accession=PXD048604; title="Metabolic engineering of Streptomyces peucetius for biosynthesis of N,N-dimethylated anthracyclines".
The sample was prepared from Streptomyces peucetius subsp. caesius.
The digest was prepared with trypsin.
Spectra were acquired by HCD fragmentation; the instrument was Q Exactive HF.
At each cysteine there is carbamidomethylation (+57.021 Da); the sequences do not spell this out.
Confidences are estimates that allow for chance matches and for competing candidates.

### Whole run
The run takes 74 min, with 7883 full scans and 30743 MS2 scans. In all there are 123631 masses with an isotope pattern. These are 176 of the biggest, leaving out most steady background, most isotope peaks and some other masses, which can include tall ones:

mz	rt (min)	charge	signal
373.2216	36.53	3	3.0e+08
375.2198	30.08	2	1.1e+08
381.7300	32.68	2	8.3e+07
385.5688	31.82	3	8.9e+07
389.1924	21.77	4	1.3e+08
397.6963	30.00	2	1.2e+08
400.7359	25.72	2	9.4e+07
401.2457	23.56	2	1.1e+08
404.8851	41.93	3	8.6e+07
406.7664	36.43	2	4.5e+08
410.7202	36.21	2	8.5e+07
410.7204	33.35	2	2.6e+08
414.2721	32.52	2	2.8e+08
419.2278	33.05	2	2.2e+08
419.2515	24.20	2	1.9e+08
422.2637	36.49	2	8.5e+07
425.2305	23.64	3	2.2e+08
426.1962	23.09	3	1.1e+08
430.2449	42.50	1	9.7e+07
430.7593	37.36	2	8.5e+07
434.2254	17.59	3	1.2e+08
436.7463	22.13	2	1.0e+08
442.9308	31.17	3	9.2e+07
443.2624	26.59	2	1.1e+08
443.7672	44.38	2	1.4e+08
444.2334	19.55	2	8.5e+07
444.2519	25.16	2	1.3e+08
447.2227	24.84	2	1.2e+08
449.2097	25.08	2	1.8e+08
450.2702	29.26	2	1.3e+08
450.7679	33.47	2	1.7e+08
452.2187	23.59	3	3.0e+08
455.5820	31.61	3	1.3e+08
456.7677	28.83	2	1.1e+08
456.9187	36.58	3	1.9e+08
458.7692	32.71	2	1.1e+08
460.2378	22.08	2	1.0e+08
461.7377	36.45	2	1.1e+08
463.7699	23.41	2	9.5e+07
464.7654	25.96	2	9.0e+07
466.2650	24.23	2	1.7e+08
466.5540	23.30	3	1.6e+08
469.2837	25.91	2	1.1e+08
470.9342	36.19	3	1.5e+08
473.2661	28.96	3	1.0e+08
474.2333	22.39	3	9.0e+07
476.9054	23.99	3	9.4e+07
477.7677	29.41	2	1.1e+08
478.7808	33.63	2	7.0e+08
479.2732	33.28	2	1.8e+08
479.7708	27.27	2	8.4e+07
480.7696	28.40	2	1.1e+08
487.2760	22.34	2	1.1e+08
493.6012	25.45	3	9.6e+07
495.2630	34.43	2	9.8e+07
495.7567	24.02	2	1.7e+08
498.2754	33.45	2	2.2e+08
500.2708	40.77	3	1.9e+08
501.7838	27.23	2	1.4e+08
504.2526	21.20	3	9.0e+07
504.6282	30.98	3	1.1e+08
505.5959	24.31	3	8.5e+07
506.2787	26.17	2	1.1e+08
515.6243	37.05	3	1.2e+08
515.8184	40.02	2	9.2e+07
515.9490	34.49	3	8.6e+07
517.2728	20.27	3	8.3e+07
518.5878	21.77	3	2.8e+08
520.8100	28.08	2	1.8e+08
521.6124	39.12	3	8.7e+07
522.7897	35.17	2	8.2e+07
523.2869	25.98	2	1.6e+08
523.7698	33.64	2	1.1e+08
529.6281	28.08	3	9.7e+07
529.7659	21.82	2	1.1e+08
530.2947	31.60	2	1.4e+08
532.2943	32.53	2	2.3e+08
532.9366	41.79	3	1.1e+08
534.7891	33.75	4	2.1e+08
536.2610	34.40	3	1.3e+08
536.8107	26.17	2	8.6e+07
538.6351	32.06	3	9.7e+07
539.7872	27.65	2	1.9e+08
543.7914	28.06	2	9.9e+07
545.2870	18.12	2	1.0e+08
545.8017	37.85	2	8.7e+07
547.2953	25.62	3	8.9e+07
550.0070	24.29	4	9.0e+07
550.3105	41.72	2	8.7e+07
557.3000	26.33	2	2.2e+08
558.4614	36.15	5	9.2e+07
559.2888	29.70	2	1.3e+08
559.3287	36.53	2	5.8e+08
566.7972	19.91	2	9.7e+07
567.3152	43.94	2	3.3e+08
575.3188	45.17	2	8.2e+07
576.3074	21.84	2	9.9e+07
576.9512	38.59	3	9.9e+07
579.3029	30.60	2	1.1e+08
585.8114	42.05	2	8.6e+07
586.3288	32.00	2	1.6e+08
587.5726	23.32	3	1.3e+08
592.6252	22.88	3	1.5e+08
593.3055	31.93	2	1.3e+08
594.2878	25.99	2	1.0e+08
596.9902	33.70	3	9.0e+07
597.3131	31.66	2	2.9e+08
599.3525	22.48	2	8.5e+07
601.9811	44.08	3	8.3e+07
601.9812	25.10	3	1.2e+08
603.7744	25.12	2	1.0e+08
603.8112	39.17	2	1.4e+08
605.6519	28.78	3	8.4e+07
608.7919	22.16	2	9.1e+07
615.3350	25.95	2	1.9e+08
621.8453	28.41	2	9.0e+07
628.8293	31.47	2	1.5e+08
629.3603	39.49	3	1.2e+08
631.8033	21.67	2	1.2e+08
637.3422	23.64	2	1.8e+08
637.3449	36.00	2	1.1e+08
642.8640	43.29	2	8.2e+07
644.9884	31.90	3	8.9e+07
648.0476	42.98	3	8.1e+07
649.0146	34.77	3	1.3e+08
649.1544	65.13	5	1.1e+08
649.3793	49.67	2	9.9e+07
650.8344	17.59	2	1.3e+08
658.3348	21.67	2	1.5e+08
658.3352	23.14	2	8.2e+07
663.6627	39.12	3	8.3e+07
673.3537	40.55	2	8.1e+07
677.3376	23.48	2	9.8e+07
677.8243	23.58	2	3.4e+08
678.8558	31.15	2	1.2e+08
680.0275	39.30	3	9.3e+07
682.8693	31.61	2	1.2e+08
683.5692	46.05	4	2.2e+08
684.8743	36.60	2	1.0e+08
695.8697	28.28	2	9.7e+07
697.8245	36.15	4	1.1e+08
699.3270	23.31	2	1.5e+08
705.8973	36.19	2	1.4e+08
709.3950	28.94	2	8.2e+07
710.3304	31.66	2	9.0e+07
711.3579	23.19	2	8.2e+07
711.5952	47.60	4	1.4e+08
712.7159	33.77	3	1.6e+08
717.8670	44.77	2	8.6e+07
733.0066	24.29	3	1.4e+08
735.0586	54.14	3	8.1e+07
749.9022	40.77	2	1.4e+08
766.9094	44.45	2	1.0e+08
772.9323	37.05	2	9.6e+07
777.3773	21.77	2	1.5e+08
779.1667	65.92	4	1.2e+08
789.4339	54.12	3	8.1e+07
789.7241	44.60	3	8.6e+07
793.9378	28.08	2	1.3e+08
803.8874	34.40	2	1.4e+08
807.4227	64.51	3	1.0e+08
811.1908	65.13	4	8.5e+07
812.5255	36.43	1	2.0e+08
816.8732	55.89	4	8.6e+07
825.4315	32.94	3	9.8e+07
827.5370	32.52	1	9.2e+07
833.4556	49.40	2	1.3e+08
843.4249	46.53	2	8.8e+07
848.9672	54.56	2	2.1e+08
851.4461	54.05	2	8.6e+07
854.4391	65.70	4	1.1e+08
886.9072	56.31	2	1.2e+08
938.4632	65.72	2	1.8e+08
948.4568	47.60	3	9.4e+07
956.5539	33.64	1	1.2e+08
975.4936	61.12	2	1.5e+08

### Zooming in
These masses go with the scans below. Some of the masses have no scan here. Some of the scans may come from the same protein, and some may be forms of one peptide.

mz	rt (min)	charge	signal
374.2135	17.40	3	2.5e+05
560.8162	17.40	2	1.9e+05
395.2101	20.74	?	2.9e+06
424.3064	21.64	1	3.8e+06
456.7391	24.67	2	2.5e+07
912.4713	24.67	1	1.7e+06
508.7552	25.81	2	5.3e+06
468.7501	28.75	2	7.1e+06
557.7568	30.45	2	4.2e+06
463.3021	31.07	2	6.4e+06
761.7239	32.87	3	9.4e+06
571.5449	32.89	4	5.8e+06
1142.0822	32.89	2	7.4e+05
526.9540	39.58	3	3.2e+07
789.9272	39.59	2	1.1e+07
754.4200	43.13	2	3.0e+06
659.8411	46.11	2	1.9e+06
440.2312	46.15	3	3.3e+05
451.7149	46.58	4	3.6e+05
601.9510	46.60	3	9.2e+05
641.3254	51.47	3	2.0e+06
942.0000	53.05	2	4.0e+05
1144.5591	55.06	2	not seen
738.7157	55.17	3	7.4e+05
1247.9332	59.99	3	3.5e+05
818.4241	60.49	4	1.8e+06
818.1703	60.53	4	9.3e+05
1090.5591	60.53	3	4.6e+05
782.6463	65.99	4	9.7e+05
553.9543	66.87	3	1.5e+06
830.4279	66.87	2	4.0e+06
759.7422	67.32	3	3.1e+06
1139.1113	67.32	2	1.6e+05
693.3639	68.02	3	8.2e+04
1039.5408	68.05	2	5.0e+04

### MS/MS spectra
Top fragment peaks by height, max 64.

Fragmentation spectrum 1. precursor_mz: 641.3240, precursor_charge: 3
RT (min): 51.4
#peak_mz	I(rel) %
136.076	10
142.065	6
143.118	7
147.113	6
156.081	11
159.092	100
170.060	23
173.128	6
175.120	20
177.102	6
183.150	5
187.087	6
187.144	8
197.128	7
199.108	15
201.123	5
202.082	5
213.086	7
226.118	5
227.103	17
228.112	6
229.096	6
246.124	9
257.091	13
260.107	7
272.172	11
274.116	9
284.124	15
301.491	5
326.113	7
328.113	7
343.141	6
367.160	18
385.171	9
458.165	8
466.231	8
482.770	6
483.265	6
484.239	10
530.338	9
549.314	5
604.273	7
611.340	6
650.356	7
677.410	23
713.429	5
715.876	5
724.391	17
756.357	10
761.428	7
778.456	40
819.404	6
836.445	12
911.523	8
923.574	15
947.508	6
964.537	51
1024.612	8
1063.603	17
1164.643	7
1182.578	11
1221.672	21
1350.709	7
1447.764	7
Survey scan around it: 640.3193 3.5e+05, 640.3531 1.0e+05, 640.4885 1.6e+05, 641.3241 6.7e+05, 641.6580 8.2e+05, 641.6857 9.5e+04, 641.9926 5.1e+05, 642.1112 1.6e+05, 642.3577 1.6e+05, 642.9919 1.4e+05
Assignment: WSSNPEGTVWTFNLRK
Confidence: very high
Ions assigned:
y1	147.113
y4	530.338
y5	677.410
y6	778.456
y7	964.537
y7^2	482.770
y8	1063.603
y9	1164.643
y10	1221.672
y10^2	611.340
y11	1350.709
y12	1447.764
y12^2	724.391
b2	274.116
y6-NH3	761.428
y7-NH3	947.508
y12-NH3^2	715.876
b3-H2O	343.141
b4-NH3	458.165
a2	246.124
int TV-CO	173.128
int PE-CO	199.108
int TV	201.123
int SN	202.082
int PE	227.103
int PEG	284.124
int PEGT	385.171
int PEGTV	484.239
imm. W	159.092

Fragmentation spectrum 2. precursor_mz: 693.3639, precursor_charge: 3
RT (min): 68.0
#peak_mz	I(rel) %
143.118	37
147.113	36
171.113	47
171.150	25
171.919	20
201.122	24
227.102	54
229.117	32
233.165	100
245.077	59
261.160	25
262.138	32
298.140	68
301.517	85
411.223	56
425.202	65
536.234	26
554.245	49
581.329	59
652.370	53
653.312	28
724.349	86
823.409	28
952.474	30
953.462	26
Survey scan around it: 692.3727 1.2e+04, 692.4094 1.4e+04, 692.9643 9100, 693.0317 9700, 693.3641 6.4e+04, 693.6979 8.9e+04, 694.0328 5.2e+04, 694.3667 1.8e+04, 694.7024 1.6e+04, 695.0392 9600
Assignment: FIPEALVAAVDEVAVEYDK
Confidence: very high
Ions assigned:
y1	147.113
y2	262.138
y3	425.202
y4	554.245
y5	653.312
y6	724.349
y7	823.409
y8	952.474
b2	261.160
y4-H2O	536.234
a2	233.165
int VA-CO	143.118
int VA	171.113
int EV-CO	201.122
int PE	227.102
int EV	229.117
int DE	245.077
int PEA	298.140
int IPEA	411.223
int PEALVA	581.329

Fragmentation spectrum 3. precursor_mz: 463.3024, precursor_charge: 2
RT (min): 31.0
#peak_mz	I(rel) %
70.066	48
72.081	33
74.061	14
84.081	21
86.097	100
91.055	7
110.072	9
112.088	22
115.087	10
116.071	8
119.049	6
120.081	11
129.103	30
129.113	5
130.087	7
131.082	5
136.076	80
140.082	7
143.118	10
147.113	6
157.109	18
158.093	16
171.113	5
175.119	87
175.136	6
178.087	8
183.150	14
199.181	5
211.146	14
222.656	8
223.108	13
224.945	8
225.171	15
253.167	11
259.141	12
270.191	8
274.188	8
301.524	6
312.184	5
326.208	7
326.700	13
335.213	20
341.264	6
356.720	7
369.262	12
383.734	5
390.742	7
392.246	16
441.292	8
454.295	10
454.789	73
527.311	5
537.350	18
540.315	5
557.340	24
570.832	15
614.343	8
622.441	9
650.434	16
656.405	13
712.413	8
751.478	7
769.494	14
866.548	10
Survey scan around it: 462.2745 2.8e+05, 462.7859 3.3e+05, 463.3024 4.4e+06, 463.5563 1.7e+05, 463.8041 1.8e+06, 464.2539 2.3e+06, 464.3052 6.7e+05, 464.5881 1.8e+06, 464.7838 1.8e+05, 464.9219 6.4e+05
Assignment: RLVPALTR
Confidence: very high
Ions assigned:
y1	175.119
y5	557.340
y6	656.405
y7	769.494
b2	270.191
b3	369.262
b5	537.350
b6	650.434
b7	751.478
y1-H2O	157.109
y1-NH3	158.093
y2-NH3	259.141
y5-NH3	540.315
b2-NH3	253.167
a1	129.113
a3	341.264
a6	622.441
p-H2O^2	454.295
p-NH3^2	454.789
imm. P	70.066
imm. V	72.081
imm. T	74.061
imm. L/I	86.097
imm. R-NH3	112.088

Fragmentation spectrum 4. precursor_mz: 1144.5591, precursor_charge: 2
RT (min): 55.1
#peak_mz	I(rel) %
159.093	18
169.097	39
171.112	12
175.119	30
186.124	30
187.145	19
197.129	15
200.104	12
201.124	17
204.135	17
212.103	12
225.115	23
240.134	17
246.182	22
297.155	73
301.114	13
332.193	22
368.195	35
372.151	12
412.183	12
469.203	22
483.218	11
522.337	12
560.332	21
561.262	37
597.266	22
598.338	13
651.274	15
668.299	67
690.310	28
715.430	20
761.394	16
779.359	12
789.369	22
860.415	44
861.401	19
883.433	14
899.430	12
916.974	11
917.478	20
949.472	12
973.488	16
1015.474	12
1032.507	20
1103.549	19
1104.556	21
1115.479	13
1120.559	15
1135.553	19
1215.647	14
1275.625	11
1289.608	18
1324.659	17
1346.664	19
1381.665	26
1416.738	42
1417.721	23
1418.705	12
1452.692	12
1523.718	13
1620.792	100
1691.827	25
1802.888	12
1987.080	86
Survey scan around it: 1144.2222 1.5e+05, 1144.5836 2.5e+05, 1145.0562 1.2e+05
Assignment: GGADPAQAPAAGGFFIAVEGGDGAGK
Confidence: very high
Ions assigned:
y2	204.135
y4	332.193
y7	561.262
y8	690.310
y9	789.369
y10	860.415
y11	973.488
y12	1120.559
y14	1324.659
y15	1381.665
y16	1452.692
y18	1620.792
y19	1691.827
b4	301.114
b6	469.203
b7	597.266
b8	668.299
y2-H2O	186.124
y12-NH3	1103.549
y20-NH3	1802.888
b8-NH3	651.274
p-H2O^2	1135.553
int AAG	200.104
int APA	240.134
int PAQ	297.155
int PAQA	368.195
int DPAQ	412.183
y12-NH3+i	1104.556

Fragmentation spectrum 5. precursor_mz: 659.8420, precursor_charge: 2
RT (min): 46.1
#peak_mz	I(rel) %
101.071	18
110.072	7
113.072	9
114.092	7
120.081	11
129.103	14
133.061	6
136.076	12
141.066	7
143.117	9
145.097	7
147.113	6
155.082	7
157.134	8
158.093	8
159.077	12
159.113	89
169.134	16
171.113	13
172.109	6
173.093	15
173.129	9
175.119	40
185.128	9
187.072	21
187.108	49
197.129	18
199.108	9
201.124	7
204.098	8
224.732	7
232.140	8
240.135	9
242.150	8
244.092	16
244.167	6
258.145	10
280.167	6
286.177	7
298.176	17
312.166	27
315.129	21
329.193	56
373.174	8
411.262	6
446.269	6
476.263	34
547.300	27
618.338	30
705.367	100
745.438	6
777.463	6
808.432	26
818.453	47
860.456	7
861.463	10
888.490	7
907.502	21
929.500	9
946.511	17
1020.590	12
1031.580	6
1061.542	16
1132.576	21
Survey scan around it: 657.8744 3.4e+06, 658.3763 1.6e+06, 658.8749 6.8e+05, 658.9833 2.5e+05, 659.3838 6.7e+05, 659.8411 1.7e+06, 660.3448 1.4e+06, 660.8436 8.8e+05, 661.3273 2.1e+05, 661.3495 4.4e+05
Assignment: SVADQLSAAFPGR
Confidence: very high
Ions assigned:
y1	175.119
y2	232.140
y3	329.193
y4	476.263
y5	547.300
y6	618.338
y7	705.367
y8	818.453
y9	946.511
y10	1061.542
y11	1132.576
b2	187.108
b3	258.145
b4	373.174
y1-NH3	158.093
y3-NH3	312.166
b3-H2O	240.135
a2	159.113
int SA-H2O	141.066
int VA-CO	143.117
int PG	155.082
int SA	159.077
int VA	171.113
int LS-CO	173.129
int AD	187.072
int LS	201.124
int QL	242.150
int DQ	244.092
int ADQ	315.129
imm. Q	101.071
imm. F	120.081

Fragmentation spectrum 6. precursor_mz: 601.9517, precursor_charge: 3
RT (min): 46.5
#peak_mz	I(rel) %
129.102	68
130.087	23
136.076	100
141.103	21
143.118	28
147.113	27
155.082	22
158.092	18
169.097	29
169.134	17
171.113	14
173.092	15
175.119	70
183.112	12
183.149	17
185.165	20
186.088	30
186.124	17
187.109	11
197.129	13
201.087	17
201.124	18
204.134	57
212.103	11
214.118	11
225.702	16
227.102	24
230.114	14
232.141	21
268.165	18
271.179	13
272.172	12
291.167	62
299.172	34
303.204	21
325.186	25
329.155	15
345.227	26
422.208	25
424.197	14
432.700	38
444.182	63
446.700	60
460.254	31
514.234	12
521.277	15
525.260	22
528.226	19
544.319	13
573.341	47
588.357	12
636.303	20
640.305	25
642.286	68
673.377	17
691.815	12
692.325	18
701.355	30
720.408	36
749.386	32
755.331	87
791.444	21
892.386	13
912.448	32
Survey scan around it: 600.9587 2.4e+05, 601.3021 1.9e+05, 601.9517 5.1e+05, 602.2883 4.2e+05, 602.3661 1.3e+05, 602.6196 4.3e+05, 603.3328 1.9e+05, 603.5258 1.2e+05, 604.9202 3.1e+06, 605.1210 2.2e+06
Assignment: DGRDPVDHYLDVMSGK
Confidence: very high
Ions assigned:
y1	147.113
y2	204.134
y3	291.167
y4	422.208
y5	521.277
y6	636.303
y7	749.386
y8	912.448
y9^2	525.260
b3	329.155
b4	444.182
b6	640.305
b7	755.331
b8	892.386
b8^2	446.700
b9^2	528.226
b11^2	642.286
b12^2	691.815
y1-H2O	129.102
y1-NH3	130.087
y2-H2O	186.124
y2-NH3	187.109
int PV-CO	169.134
int PV	197.129
imm. Y	136.076

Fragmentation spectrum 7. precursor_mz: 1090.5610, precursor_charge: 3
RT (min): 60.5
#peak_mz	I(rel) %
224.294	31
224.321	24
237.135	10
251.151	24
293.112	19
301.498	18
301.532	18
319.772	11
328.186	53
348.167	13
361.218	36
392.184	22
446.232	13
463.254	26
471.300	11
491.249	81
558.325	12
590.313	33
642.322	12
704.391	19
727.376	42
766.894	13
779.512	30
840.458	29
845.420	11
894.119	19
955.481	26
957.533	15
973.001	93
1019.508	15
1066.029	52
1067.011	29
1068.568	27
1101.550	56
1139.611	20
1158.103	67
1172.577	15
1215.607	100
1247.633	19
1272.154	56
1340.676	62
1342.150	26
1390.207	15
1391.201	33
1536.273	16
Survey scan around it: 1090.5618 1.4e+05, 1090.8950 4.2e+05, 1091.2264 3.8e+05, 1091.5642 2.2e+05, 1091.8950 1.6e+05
Assignment: VVEYVHLDLAGEPSVEEREVVSETIESVR
Confidence: very high
Ions assigned:
y3	361.218
y6	704.391
y11	1247.633
y13^2	766.894
y17^2	973.001
y19^2	1066.029
y20^2	1101.550
y21^2	1158.103
y22^2	1215.607
y23^2	1272.154
y24^2	1340.676
y25^2	1390.207
y27^2	1536.273
b3	328.186
b4	491.249
b5	590.313
b6	727.376
b7	840.458
b8	955.481
b9	1068.568
b10	1139.611
a4	463.254
int VH	237.135
int HL	251.151
int EY	293.112
int VEY	392.184

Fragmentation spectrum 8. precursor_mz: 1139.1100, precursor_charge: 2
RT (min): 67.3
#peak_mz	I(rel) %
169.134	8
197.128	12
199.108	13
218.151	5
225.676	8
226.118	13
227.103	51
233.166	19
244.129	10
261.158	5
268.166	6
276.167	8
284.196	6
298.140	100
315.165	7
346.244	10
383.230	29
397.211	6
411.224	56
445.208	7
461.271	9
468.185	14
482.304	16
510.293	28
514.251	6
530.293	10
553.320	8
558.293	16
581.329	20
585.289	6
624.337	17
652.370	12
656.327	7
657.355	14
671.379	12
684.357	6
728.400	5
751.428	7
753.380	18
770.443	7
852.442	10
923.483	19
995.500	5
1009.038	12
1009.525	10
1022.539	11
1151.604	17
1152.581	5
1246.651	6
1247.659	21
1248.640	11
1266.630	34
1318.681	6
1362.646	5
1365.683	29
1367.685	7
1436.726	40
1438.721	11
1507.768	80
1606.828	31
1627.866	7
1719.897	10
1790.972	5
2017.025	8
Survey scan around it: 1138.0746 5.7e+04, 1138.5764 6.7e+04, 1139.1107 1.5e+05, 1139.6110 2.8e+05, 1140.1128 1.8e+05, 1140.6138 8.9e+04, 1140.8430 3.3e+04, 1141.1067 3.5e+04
Compared with scan 2, the neutral mass is about 199.14 Da heavier. The peaks in common include that scan's b2. Shifted by that mass: that scan's y1 to 346.244 (y3 here), y2 to 461.271 (y4 here), y3 to 624.337 (y5 here), y4 to 753.380 (y6 here), y5 to 852.442 (y7 here).
Assignment: FIPEALVAAVDEVAVEYDKAK
Confidence: very high
Ions assigned:
y2	218.151
y3	346.244
y4	461.271
y5	624.337
y6	753.380
y7	852.442
y8	923.483
y9	1022.539
y10	1151.604
y11	1266.630
y12	1365.683
y13	1436.726
y14	1507.768
y15	1606.828
y16	1719.897
y17	1790.972
y19	2017.025
y19^2	1009.038
b2	261.158
b5	558.293
b6	671.379
b7	770.443
a2	233.166
a5	530.293
int PE-CO	199.108
int PE	227.103
int DK	244.129
int ALV	284.196
int PEA	298.140
int DKA	315.165
int IPEA	411.224
int PEALV	510.293
int PEALVA	581.329

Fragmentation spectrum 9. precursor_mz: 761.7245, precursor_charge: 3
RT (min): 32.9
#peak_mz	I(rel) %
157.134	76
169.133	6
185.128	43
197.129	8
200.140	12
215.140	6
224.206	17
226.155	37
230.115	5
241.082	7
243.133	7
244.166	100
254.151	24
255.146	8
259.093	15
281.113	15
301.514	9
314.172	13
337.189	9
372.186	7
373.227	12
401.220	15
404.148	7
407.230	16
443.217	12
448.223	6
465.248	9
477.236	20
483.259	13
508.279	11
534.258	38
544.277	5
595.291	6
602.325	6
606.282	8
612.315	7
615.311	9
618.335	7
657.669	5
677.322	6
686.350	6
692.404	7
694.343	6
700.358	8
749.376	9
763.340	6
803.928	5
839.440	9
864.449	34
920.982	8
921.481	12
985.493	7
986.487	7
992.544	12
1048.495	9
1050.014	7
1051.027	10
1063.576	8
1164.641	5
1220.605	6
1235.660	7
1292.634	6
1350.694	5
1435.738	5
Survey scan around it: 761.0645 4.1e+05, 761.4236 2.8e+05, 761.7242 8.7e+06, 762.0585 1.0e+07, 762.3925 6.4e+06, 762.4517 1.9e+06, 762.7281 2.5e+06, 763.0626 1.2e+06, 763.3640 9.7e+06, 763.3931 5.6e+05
Assignment: ALEEYAKQDATAKGDAITYPK
Confidence: very high
Ions assigned:
y2	244.166
y3	407.230
y4	508.279
y6	692.404
y8	864.449
y9	992.544
y10	1063.576
y11	1164.641
y12	1235.660
y12^2	618.335
y13	1350.694
y15^2	803.928
y16^2	839.440
y17^2	920.982
y18^2	985.493
y19^2	1050.014
b2	185.128
b3	314.172
b4	443.217
b5	606.282
b6	677.322
b9	1048.495
y2-H2O	226.155
a2	157.134
int IT-H2O	197.129
int AK	200.140
int IT	215.140
int EE-H2O	241.082
int LE	243.133
int EE	259.093
y17^2+i	921.481

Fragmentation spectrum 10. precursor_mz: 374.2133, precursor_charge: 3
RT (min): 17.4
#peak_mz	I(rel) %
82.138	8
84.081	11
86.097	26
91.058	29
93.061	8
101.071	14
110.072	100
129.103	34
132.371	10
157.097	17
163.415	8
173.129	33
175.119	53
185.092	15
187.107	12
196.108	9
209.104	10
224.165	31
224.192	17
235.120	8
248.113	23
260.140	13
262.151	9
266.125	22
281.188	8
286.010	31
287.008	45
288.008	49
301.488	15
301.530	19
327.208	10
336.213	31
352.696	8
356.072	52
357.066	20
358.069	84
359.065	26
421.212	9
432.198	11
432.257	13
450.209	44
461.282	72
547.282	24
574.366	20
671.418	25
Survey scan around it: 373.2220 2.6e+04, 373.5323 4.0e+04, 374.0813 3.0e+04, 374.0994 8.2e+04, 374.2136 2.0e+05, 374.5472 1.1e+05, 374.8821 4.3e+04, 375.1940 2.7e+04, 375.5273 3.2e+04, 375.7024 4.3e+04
Assignment: GAHPSPLSAKR
Confidence: very high
Ions assigned:
y1	175.119
y4	461.282
y5	574.366
y6	671.418
y6^2	336.213
b3	266.125
b5	450.209
y6-H2O^2	327.208
b3-H2O	248.113
b5-H2O	432.198
a2	101.071
imm. K-NH3	84.081
imm. L/I	86.097
imm. H	110.072

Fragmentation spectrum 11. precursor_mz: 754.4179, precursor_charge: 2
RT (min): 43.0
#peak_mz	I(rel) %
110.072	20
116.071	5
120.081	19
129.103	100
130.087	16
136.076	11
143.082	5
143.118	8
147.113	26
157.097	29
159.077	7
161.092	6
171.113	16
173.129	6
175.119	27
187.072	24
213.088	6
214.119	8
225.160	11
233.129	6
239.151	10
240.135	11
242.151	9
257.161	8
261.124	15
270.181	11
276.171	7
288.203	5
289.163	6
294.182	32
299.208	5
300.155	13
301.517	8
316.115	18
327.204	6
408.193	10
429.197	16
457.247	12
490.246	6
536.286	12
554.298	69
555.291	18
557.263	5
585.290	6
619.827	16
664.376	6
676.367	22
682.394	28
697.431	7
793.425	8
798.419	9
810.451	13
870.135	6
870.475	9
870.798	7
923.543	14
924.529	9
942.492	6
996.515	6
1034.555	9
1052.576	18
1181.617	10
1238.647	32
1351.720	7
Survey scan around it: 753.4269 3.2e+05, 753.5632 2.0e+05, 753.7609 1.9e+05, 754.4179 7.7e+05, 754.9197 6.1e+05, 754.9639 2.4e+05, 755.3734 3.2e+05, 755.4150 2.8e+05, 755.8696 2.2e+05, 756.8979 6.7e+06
Assignment: GVLGEELQKPYFK
Confidence: high
Ions assigned:
y1	147.113
y2	294.182
y3	457.247
y4	554.298
y5	682.394
y6	810.451
y7	923.543
y8	1052.576
y9	1181.617
y10	1238.647
y10^2	619.827
y11	1351.720
y11^2	676.367
b2	157.097
b3	270.181
b4	327.204
b6	585.290
y1-NH3	130.087
y2-H2O	276.171
y4-H2O	536.286
y6-NH3	793.425
b10-NH3	1034.555
a2	129.103
a4	299.208
int LG-CO	143.118
int GE-CO	159.077
int LG	171.113
int GE	187.072
int PY-CO	233.129
int LQ	242.151
int QK	257.161
int PY	261.124
int LGE	300.155
int GEE	316.115
int PYF	408.193
int LGEE	429.197
imm. F	120.081
imm. Y	136.076

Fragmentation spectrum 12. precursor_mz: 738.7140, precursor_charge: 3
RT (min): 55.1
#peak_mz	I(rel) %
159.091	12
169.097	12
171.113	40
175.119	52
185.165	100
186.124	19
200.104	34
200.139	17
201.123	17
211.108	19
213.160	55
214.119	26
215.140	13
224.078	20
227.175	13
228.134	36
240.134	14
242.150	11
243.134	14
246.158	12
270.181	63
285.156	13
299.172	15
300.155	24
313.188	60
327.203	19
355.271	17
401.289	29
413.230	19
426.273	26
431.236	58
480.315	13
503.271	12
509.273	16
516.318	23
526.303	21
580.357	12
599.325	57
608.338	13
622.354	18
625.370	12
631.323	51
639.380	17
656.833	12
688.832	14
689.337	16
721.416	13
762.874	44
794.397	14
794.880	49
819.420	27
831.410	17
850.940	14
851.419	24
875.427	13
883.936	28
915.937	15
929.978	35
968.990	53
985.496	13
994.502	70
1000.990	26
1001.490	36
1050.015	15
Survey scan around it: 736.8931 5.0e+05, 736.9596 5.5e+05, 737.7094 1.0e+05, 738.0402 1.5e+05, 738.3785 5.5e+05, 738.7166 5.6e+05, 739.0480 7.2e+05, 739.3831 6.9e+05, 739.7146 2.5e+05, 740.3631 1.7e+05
Assignment: VLGLELPDDIREM(ox)VADQQR isolated at M+1
Confidence: very high
Ions assigned:
y1	175.119
y3	431.236
y10^2	631.323
y11^2	688.832
y13^2	794.880
y14^2	851.419
y15^2	915.937
y17^2	1000.990
b2	213.160
b3	270.181
y10-CH4SO^2	599.325
y11-CH4SO^2	656.833
y13-CH4SO^2	762.874
y14-CH4SO^2	819.420
y15-CH4SO^2	883.936
y17-CH4SO^2	968.990
a2	185.165
int GLE	300.155
y11^2+i	689.337
y17^2+i	1001.490

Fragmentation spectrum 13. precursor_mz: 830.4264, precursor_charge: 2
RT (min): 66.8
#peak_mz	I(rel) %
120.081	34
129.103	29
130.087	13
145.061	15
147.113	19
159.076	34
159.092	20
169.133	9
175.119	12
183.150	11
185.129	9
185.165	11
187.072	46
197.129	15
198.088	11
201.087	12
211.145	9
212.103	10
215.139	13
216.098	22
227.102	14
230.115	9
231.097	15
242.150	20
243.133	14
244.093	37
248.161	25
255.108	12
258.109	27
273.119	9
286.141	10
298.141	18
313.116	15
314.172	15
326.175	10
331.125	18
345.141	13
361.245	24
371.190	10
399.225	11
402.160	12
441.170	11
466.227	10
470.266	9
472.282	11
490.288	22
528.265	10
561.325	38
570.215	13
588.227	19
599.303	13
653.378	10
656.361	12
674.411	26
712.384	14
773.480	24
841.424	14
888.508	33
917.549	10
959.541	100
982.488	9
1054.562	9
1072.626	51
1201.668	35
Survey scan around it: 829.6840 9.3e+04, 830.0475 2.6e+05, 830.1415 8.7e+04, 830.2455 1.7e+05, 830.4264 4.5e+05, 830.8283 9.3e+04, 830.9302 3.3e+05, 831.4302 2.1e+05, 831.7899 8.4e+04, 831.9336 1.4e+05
Assignment: DAGSQEIADVLAELTK
Confidence: very high
Ions assigned:
y1	147.113
y2	248.161
y3	361.245
y4	490.288
y5	561.325
y6	674.411
y7	773.480
y8	888.508
y9	959.541
y10	1072.626
y11	1201.668
b2	187.072
b3	244.093
b4	331.125
b6	588.227
y1-H2O	129.103
y1-NH3	130.087
y4-H2O	472.282
y12-H2O^2	656.361
b4-H2O	313.116
b5-H2O	441.170
b6-H2O	570.215
a2	159.076
a3	216.098
int GS	145.061
int IA	185.129
int LT-H2O	197.129
int AE	201.087
int LT	215.139
int QE-CO	230.115
int EI	243.133
int GSQ-H2O	255.108
int QE	258.109
int GSQ	273.119
int ADV	286.141
int EIA	314.172
int SQE	345.141
int QEI	371.190
int IADV	399.225
int GSQE	402.160

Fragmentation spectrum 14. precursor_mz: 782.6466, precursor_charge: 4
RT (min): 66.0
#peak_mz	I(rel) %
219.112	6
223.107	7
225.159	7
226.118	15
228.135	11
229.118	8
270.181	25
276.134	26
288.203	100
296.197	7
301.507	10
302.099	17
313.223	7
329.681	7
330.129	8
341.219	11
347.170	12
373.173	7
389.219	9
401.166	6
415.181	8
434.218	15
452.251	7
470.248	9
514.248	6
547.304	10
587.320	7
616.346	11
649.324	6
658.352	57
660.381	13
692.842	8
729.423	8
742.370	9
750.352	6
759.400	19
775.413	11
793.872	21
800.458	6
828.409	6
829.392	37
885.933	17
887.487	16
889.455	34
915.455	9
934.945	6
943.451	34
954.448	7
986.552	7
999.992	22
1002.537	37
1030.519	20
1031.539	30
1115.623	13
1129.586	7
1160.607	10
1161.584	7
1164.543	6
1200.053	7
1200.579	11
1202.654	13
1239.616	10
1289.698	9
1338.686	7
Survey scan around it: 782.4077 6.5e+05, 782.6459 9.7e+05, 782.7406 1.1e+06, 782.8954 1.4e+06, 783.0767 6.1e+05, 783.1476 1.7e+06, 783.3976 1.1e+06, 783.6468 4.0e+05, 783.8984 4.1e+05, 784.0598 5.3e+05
Assignment: LGVAFQLADDVLDIASDSHESGKTPGTDLR
Confidence: very high
Ions assigned:
y2	288.203
y6	658.352
y6^2	329.681
y7	759.400
y8	887.487
y10	1031.539
y11	1160.607
y12^2	649.324
y13^2	692.842
y14^2	750.352
y15^2	793.872
y16^2	829.392
y17^2	885.933
y18^2	943.451
y19^2	999.992
y22^2	1164.543
y23^2	1200.053
b3	270.181
b4	341.219
b6	616.346
b7	729.423
b8	800.458
b10	1030.519
b11	1129.586
y7-NH3	742.370
y18-NH3^2	934.945
a4	313.223
int AF	219.112
int GVA	228.135
int LD	229.118
int FQ	276.134
int ADD	302.099
int DDV	330.129
int AFQ	347.170
int FQL	389.219
int ADDV	401.166
int LADD	415.181

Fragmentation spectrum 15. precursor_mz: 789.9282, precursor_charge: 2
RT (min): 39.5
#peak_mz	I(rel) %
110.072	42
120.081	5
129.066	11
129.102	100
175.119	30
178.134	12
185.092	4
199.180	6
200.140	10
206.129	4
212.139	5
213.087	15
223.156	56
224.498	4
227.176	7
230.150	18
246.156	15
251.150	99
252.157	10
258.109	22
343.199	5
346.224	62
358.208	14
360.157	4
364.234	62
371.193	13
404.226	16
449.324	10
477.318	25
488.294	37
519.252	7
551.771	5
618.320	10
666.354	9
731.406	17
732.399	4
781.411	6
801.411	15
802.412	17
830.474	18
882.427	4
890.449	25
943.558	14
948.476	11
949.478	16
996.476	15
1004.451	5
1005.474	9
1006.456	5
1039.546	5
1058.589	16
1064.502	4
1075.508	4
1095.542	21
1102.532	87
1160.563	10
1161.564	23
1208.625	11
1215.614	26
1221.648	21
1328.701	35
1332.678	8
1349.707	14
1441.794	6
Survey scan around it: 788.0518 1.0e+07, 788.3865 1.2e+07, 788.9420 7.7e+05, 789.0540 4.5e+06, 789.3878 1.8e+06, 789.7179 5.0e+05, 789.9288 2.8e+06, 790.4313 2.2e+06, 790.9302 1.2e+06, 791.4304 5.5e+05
Assignment: TKQYDIVIVDTAGR
Confidence: very high
Ions assigned:
y1	175.119
y4	404.226
y5	519.252
y6	618.320
y7	731.406
y8	830.474
y9	943.558
y10	1058.589
y11	1221.648
y12	1349.707
b2	230.150
b3	358.208
y12-NH3	1332.678
y12-H2O^2	666.354
b2-H2O	212.139
p-NH3^2	781.411
Another precursor seems to contribute: HLIIPDVGMDGQKR/2 at m/z 789.92, with b2 251.150, b3 364.234, b4 477.318, y4 488.294, y8 890.449, y9 1005.474, y10 1102.532, y11 1215.614, y12 1328.701, y13 1441.794

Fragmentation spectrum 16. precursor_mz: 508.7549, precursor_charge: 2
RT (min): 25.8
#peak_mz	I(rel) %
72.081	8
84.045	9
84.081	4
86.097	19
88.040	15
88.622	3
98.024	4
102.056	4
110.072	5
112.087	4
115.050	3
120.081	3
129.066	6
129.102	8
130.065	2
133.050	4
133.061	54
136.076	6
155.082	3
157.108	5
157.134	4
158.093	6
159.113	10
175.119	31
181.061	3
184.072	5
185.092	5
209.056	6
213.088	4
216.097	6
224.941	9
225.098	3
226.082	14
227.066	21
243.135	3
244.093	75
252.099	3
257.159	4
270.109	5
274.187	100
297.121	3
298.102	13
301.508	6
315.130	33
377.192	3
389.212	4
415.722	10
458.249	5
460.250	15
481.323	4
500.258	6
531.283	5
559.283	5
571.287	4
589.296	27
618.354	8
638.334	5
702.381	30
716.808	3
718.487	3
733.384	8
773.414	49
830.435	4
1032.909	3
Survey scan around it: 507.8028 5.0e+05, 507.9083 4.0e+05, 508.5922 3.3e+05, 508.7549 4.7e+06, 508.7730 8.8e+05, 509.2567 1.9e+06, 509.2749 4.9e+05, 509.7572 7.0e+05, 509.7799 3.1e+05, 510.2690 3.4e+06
Assignment: DQALEADVR
Confidence: very high
Ions assigned:
y1	175.119
y2	274.187
y3	389.212
y4	460.250
y5	589.296
y6	702.381
y7	773.414
b2	244.093
b3	315.130
y1-H2O	157.108
y1-NH3	158.093
y2-NH3	257.159
y5-H2O	571.287
b2-H2O	226.082
b2-NH3	227.066
b3-H2O	297.121
b3-NH3	298.102
a1	88.040
a2	216.097
int LE	243.135
imm. V	72.081
imm. E-H2O	84.045
imm. L/I	86.097
imm. E	102.056
imm. R-NH3	112.087

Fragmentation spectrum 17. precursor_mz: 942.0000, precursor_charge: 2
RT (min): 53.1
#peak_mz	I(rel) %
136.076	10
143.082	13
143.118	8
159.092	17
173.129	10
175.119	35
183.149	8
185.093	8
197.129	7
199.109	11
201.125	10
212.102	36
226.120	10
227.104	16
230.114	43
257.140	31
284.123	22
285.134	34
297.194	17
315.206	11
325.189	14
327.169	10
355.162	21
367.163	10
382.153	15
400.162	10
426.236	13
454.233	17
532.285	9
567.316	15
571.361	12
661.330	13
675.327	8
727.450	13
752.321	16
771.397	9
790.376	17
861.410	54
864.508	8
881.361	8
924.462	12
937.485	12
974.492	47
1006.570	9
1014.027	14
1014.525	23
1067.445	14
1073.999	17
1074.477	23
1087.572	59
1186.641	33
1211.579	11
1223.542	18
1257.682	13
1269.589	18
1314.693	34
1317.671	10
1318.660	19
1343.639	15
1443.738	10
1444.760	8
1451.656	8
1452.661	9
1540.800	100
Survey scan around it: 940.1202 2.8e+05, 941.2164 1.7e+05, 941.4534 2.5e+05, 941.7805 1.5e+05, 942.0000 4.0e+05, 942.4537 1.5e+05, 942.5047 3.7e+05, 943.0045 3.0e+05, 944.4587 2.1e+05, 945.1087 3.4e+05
Assignment: AASLPEGAVLIAEEQTAGR
Confidence: very high
Ions assigned:
y1	175.119
y5	532.285
y6	661.330
y7	790.376
y8	861.410
y9	974.492
y10	1087.572
y11	1186.641
y12	1257.682
y13	1314.693
y14	1443.738
y15	1540.800
b2	143.082
b3	230.114
b3-H2O	212.102
b4-H2O	325.189
int SL-CO	173.129
int PE-CO	199.109
int SL	201.125
int PE	227.104
int PEG	284.123
int PEGA	355.162
int PEGAV	454.233
int PEGAVL	567.316

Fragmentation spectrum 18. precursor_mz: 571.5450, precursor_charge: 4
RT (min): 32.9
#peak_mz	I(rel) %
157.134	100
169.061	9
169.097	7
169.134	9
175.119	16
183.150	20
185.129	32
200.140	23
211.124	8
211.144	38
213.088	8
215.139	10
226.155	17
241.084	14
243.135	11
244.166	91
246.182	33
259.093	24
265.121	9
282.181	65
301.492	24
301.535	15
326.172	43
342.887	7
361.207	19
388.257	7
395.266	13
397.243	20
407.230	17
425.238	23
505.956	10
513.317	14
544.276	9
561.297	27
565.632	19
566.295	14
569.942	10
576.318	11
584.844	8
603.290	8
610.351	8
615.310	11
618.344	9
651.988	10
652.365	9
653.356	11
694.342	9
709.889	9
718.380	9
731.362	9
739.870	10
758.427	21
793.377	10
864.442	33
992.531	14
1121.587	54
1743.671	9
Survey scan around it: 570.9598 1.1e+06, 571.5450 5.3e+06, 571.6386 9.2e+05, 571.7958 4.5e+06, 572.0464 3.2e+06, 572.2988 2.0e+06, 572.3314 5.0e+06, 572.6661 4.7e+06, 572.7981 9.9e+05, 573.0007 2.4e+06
The same neutral mass as scan 9, in a different charge state and at about the same time. The peaks in common include that scan's b2, y2, y3, y8, y9 and y12^2.
Assignment: ALEEYAKQDATAKGDAITYPK
Confidence: high
Ions assigned:
y2	244.166
y3	407.230
y8	864.442
y9	992.531
y12^2	618.344
y14^2	739.870
b2	185.129
y2-H2O	226.155
y14-NH3^2	731.362
a2	157.134

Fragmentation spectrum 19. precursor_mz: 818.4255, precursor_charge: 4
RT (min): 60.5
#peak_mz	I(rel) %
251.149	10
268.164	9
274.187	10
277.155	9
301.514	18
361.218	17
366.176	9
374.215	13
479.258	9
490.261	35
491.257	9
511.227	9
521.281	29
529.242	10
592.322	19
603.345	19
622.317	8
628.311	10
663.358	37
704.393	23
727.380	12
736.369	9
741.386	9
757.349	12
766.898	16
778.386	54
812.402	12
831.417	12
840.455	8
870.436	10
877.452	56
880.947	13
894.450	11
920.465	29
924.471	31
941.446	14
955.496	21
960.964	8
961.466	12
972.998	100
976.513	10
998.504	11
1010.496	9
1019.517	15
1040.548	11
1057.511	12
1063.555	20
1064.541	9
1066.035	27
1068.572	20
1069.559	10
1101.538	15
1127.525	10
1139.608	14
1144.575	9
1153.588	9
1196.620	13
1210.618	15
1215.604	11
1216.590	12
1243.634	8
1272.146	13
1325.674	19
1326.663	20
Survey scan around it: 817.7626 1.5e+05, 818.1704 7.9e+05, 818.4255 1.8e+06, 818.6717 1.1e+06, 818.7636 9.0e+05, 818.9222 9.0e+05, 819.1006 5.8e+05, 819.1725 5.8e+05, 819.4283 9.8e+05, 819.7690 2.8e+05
Assignment: VVEYVHLDLAGEPSVEEREVVSETIESVR isolated at M+1
Confidence: very high
Ions assigned:
y2	274.187
y3	361.218
y4	490.261
y5	603.345
y6	704.393
y8	920.465
y13^2	766.898
y14^2	831.417
y15^2	880.947
y16^2	924.471
y17^2	972.998
y19^2	1066.035
y20^2	1101.538
y22^2	1215.604
y23^2	1272.146
y26^4	736.369
b4	491.257
b6	727.380
b7	840.455
b8	955.496
b9	1068.572
b10	1139.608
b11	1196.620
b12	1325.674
y19-NH3^2	1057.511
b22-NH3^2	1210.618
int HL	251.149
int HLD	366.176
int HLDL	479.258
int EYVH	529.242

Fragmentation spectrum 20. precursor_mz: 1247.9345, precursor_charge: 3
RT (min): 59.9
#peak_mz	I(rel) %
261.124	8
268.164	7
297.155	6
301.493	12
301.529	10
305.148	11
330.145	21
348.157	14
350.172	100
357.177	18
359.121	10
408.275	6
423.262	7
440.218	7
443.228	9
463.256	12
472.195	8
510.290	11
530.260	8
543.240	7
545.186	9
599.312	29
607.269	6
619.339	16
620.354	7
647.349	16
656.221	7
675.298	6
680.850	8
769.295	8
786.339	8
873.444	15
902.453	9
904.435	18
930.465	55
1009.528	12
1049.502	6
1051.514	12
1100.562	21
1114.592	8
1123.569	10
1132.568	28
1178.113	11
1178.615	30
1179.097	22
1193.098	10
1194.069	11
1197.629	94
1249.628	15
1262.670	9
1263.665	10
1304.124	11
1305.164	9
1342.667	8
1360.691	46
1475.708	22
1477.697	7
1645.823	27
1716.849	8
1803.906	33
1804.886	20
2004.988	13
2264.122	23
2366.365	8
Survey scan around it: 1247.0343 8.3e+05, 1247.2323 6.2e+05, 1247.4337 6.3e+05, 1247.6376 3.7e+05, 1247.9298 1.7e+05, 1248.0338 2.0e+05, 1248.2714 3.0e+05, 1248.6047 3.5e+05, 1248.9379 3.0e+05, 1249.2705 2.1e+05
Assignment: SYVLQDDEGQITEPYSISAGLDYPGIGPEHSYLK
Confidence: high
Ions assigned:
y3	423.262
y4	510.290
y5	647.349
y7	873.444
y8	930.465
y10	1100.562
y11	1197.629
y11^2	599.312
y12	1360.691
y12^2	680.850
y13	1475.708
y15	1645.823
y16	1716.849
y17	1803.906
y17^2	902.453
y21	2264.122
y21^2	1132.568
b3	350.172
b4	463.256
y12-H2O	1342.667
y21-H2O^2	1123.569
int PY	261.124
int PGI	268.164
int PYS-H2O	330.145
int PYS	348.157
int LQD	357.177
int QDD	359.121

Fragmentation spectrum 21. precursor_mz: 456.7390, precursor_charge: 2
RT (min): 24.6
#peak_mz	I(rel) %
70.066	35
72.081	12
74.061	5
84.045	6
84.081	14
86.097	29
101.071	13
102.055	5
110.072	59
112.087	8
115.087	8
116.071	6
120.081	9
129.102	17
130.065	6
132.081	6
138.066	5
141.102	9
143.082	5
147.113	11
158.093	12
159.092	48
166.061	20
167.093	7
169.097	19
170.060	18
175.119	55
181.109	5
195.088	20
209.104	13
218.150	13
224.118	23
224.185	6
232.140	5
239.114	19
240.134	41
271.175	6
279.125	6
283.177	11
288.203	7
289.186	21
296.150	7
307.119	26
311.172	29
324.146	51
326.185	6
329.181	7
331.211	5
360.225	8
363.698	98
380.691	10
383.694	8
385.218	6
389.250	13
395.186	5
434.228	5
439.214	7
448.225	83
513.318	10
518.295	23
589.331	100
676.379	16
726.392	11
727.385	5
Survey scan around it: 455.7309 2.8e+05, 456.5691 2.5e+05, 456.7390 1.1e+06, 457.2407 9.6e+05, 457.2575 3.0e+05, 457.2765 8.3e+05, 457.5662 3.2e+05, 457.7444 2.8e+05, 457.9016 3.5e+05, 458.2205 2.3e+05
Assignment: WHAETLR
Confidence: very high
Ions assigned:
y1	175.119
y2	288.203
y3	389.250
y4	518.295
y5	589.331
y6	726.392
y6^2	363.698
b2	324.146
b3	395.186
y1-NH3	158.093
y2-NH3	271.175
a2	296.150
p-NH3^2	448.225
int HA-CO	181.109
int HA	209.104
imm. T	74.061
imm. E-H2O	84.045
imm. L/I	86.097
imm. E	102.055
imm. H	110.072
imm. R-NH3	112.087
imm. W	159.092

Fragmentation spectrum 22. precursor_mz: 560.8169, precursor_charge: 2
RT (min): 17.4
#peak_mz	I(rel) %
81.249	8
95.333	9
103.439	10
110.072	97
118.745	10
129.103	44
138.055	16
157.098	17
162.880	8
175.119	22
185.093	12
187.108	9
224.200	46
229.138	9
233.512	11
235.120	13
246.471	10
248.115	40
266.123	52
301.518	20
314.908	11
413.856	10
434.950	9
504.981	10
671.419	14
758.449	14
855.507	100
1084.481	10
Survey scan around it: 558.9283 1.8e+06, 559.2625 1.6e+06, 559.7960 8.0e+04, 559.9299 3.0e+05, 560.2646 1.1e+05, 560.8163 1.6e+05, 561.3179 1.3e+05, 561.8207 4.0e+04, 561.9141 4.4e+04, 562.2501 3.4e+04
The same neutral mass as scan 10, in a different charge state and at about the same time. The peaks in common include that scan's b3, y1 and y6.
Assignment: GAHPSPLSAKR
Confidence: high
Ions assigned:
y1	175.119
y6	671.419
y7	758.449
y8	855.507
b3	266.123
b3-H2O	248.115
int PS-CO	157.098
int PS	185.093
int HP	235.120
imm. H	110.072

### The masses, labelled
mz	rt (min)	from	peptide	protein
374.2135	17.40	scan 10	GAHPSPLSAKR	ung
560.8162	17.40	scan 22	GAHPSPLSAKR	ung
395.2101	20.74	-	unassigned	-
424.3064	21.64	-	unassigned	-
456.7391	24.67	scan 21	WHAETLR	-
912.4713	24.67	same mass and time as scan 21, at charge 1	WHAETLR	-
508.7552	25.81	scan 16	DQALEADVR	Polyprenyl synthetase family protein (A0ABY6IDF1)
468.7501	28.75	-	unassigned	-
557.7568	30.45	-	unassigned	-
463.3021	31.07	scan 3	RLVPALTR	-
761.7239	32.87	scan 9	ALEEYAKQDATAKGDAITYPK	-
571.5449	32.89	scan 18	ALEEYAKQDATAKGDAITYPK	-
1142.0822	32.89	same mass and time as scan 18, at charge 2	ALEEYAKQDATAKGDAITYPK	-
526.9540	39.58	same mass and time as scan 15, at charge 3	TKQYDIVIVDTAGR	-
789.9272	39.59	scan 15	TKQYDIVIVDTAGR	-
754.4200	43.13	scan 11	GVLGEELQKPYFK	ung
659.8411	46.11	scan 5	SVADQLSAAFPGR	-
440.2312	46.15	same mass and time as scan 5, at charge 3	SVADQLSAAFPGR	-
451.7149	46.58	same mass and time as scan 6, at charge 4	DGRDPVDHYLDVMSGK	Polyprenyl synthetase family protein (A0ABY6IDF1)
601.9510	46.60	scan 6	DGRDPVDHYLDVMSGK	Polyprenyl synthetase family protein (A0ABY6IDF1)
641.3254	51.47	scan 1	WSSNPEGTVWTFNLRK	-
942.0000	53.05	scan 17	AASLPEGAVLIAEEQTAGR	-
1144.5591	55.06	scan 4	GGADPAQAPAAGGFFIAVEGGDGAGK	-
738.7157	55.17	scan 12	VLGLELPDDIREM(ox)VADQQR isolated at M+1	-
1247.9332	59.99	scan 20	SYVLQDDEGQITEPYSISAGLDYPGIGPEHSYLK	trpB
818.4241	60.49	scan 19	VVEYVHLDLAGEPSVEEREVVSETIESVR isolated at M+1	-
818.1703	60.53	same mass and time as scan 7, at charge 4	VVEYVHLDLAGEPSVEEREVVSETIESVR	-
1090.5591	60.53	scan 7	VVEYVHLDLAGEPSVEEREVVSETIESVR	-
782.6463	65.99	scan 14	LGVAFQLADDVLDIASDSHESGKTPGTDLR	Polyprenyl synthetase family protein (A0ABY6IDF1)
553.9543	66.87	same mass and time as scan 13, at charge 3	DAGSQEIADVLAELTK	-
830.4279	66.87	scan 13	DAGSQEIADVLAELTK	-
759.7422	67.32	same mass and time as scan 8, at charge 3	FIPEALVAAVDEVAVEYDKAK	trpB
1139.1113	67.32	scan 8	FIPEALVAAVDEVAVEYDKAK	trpB
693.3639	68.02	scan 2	FIPEALVAAVDEVAVEYDK	trpB
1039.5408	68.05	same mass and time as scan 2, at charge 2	FIPEALVAAVDEVAVEYDK	trpB

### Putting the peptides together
- Scans 2, 8 and 20: 3 peptides of Tryptophan synthase beta chain (trpB, A0ABY6I3M5). These scans cover residues 28-48 and 297-330 of its 430 residues.
- Scans 6, 14 and 16: 3 peptides of Polyprenyl synthetase family protein (OGH68_21310, A0ABY6IDF1). These scans cover residues 13-21, 164-179 and 212-241 of its 336 residues.
- Scans 10, 11 and 22: 2 peptides of Uracil-DNA glycosylase (ung, A0ABY6I2F4). These scans cover residues 13-25 and 187-197 of its 227 residues.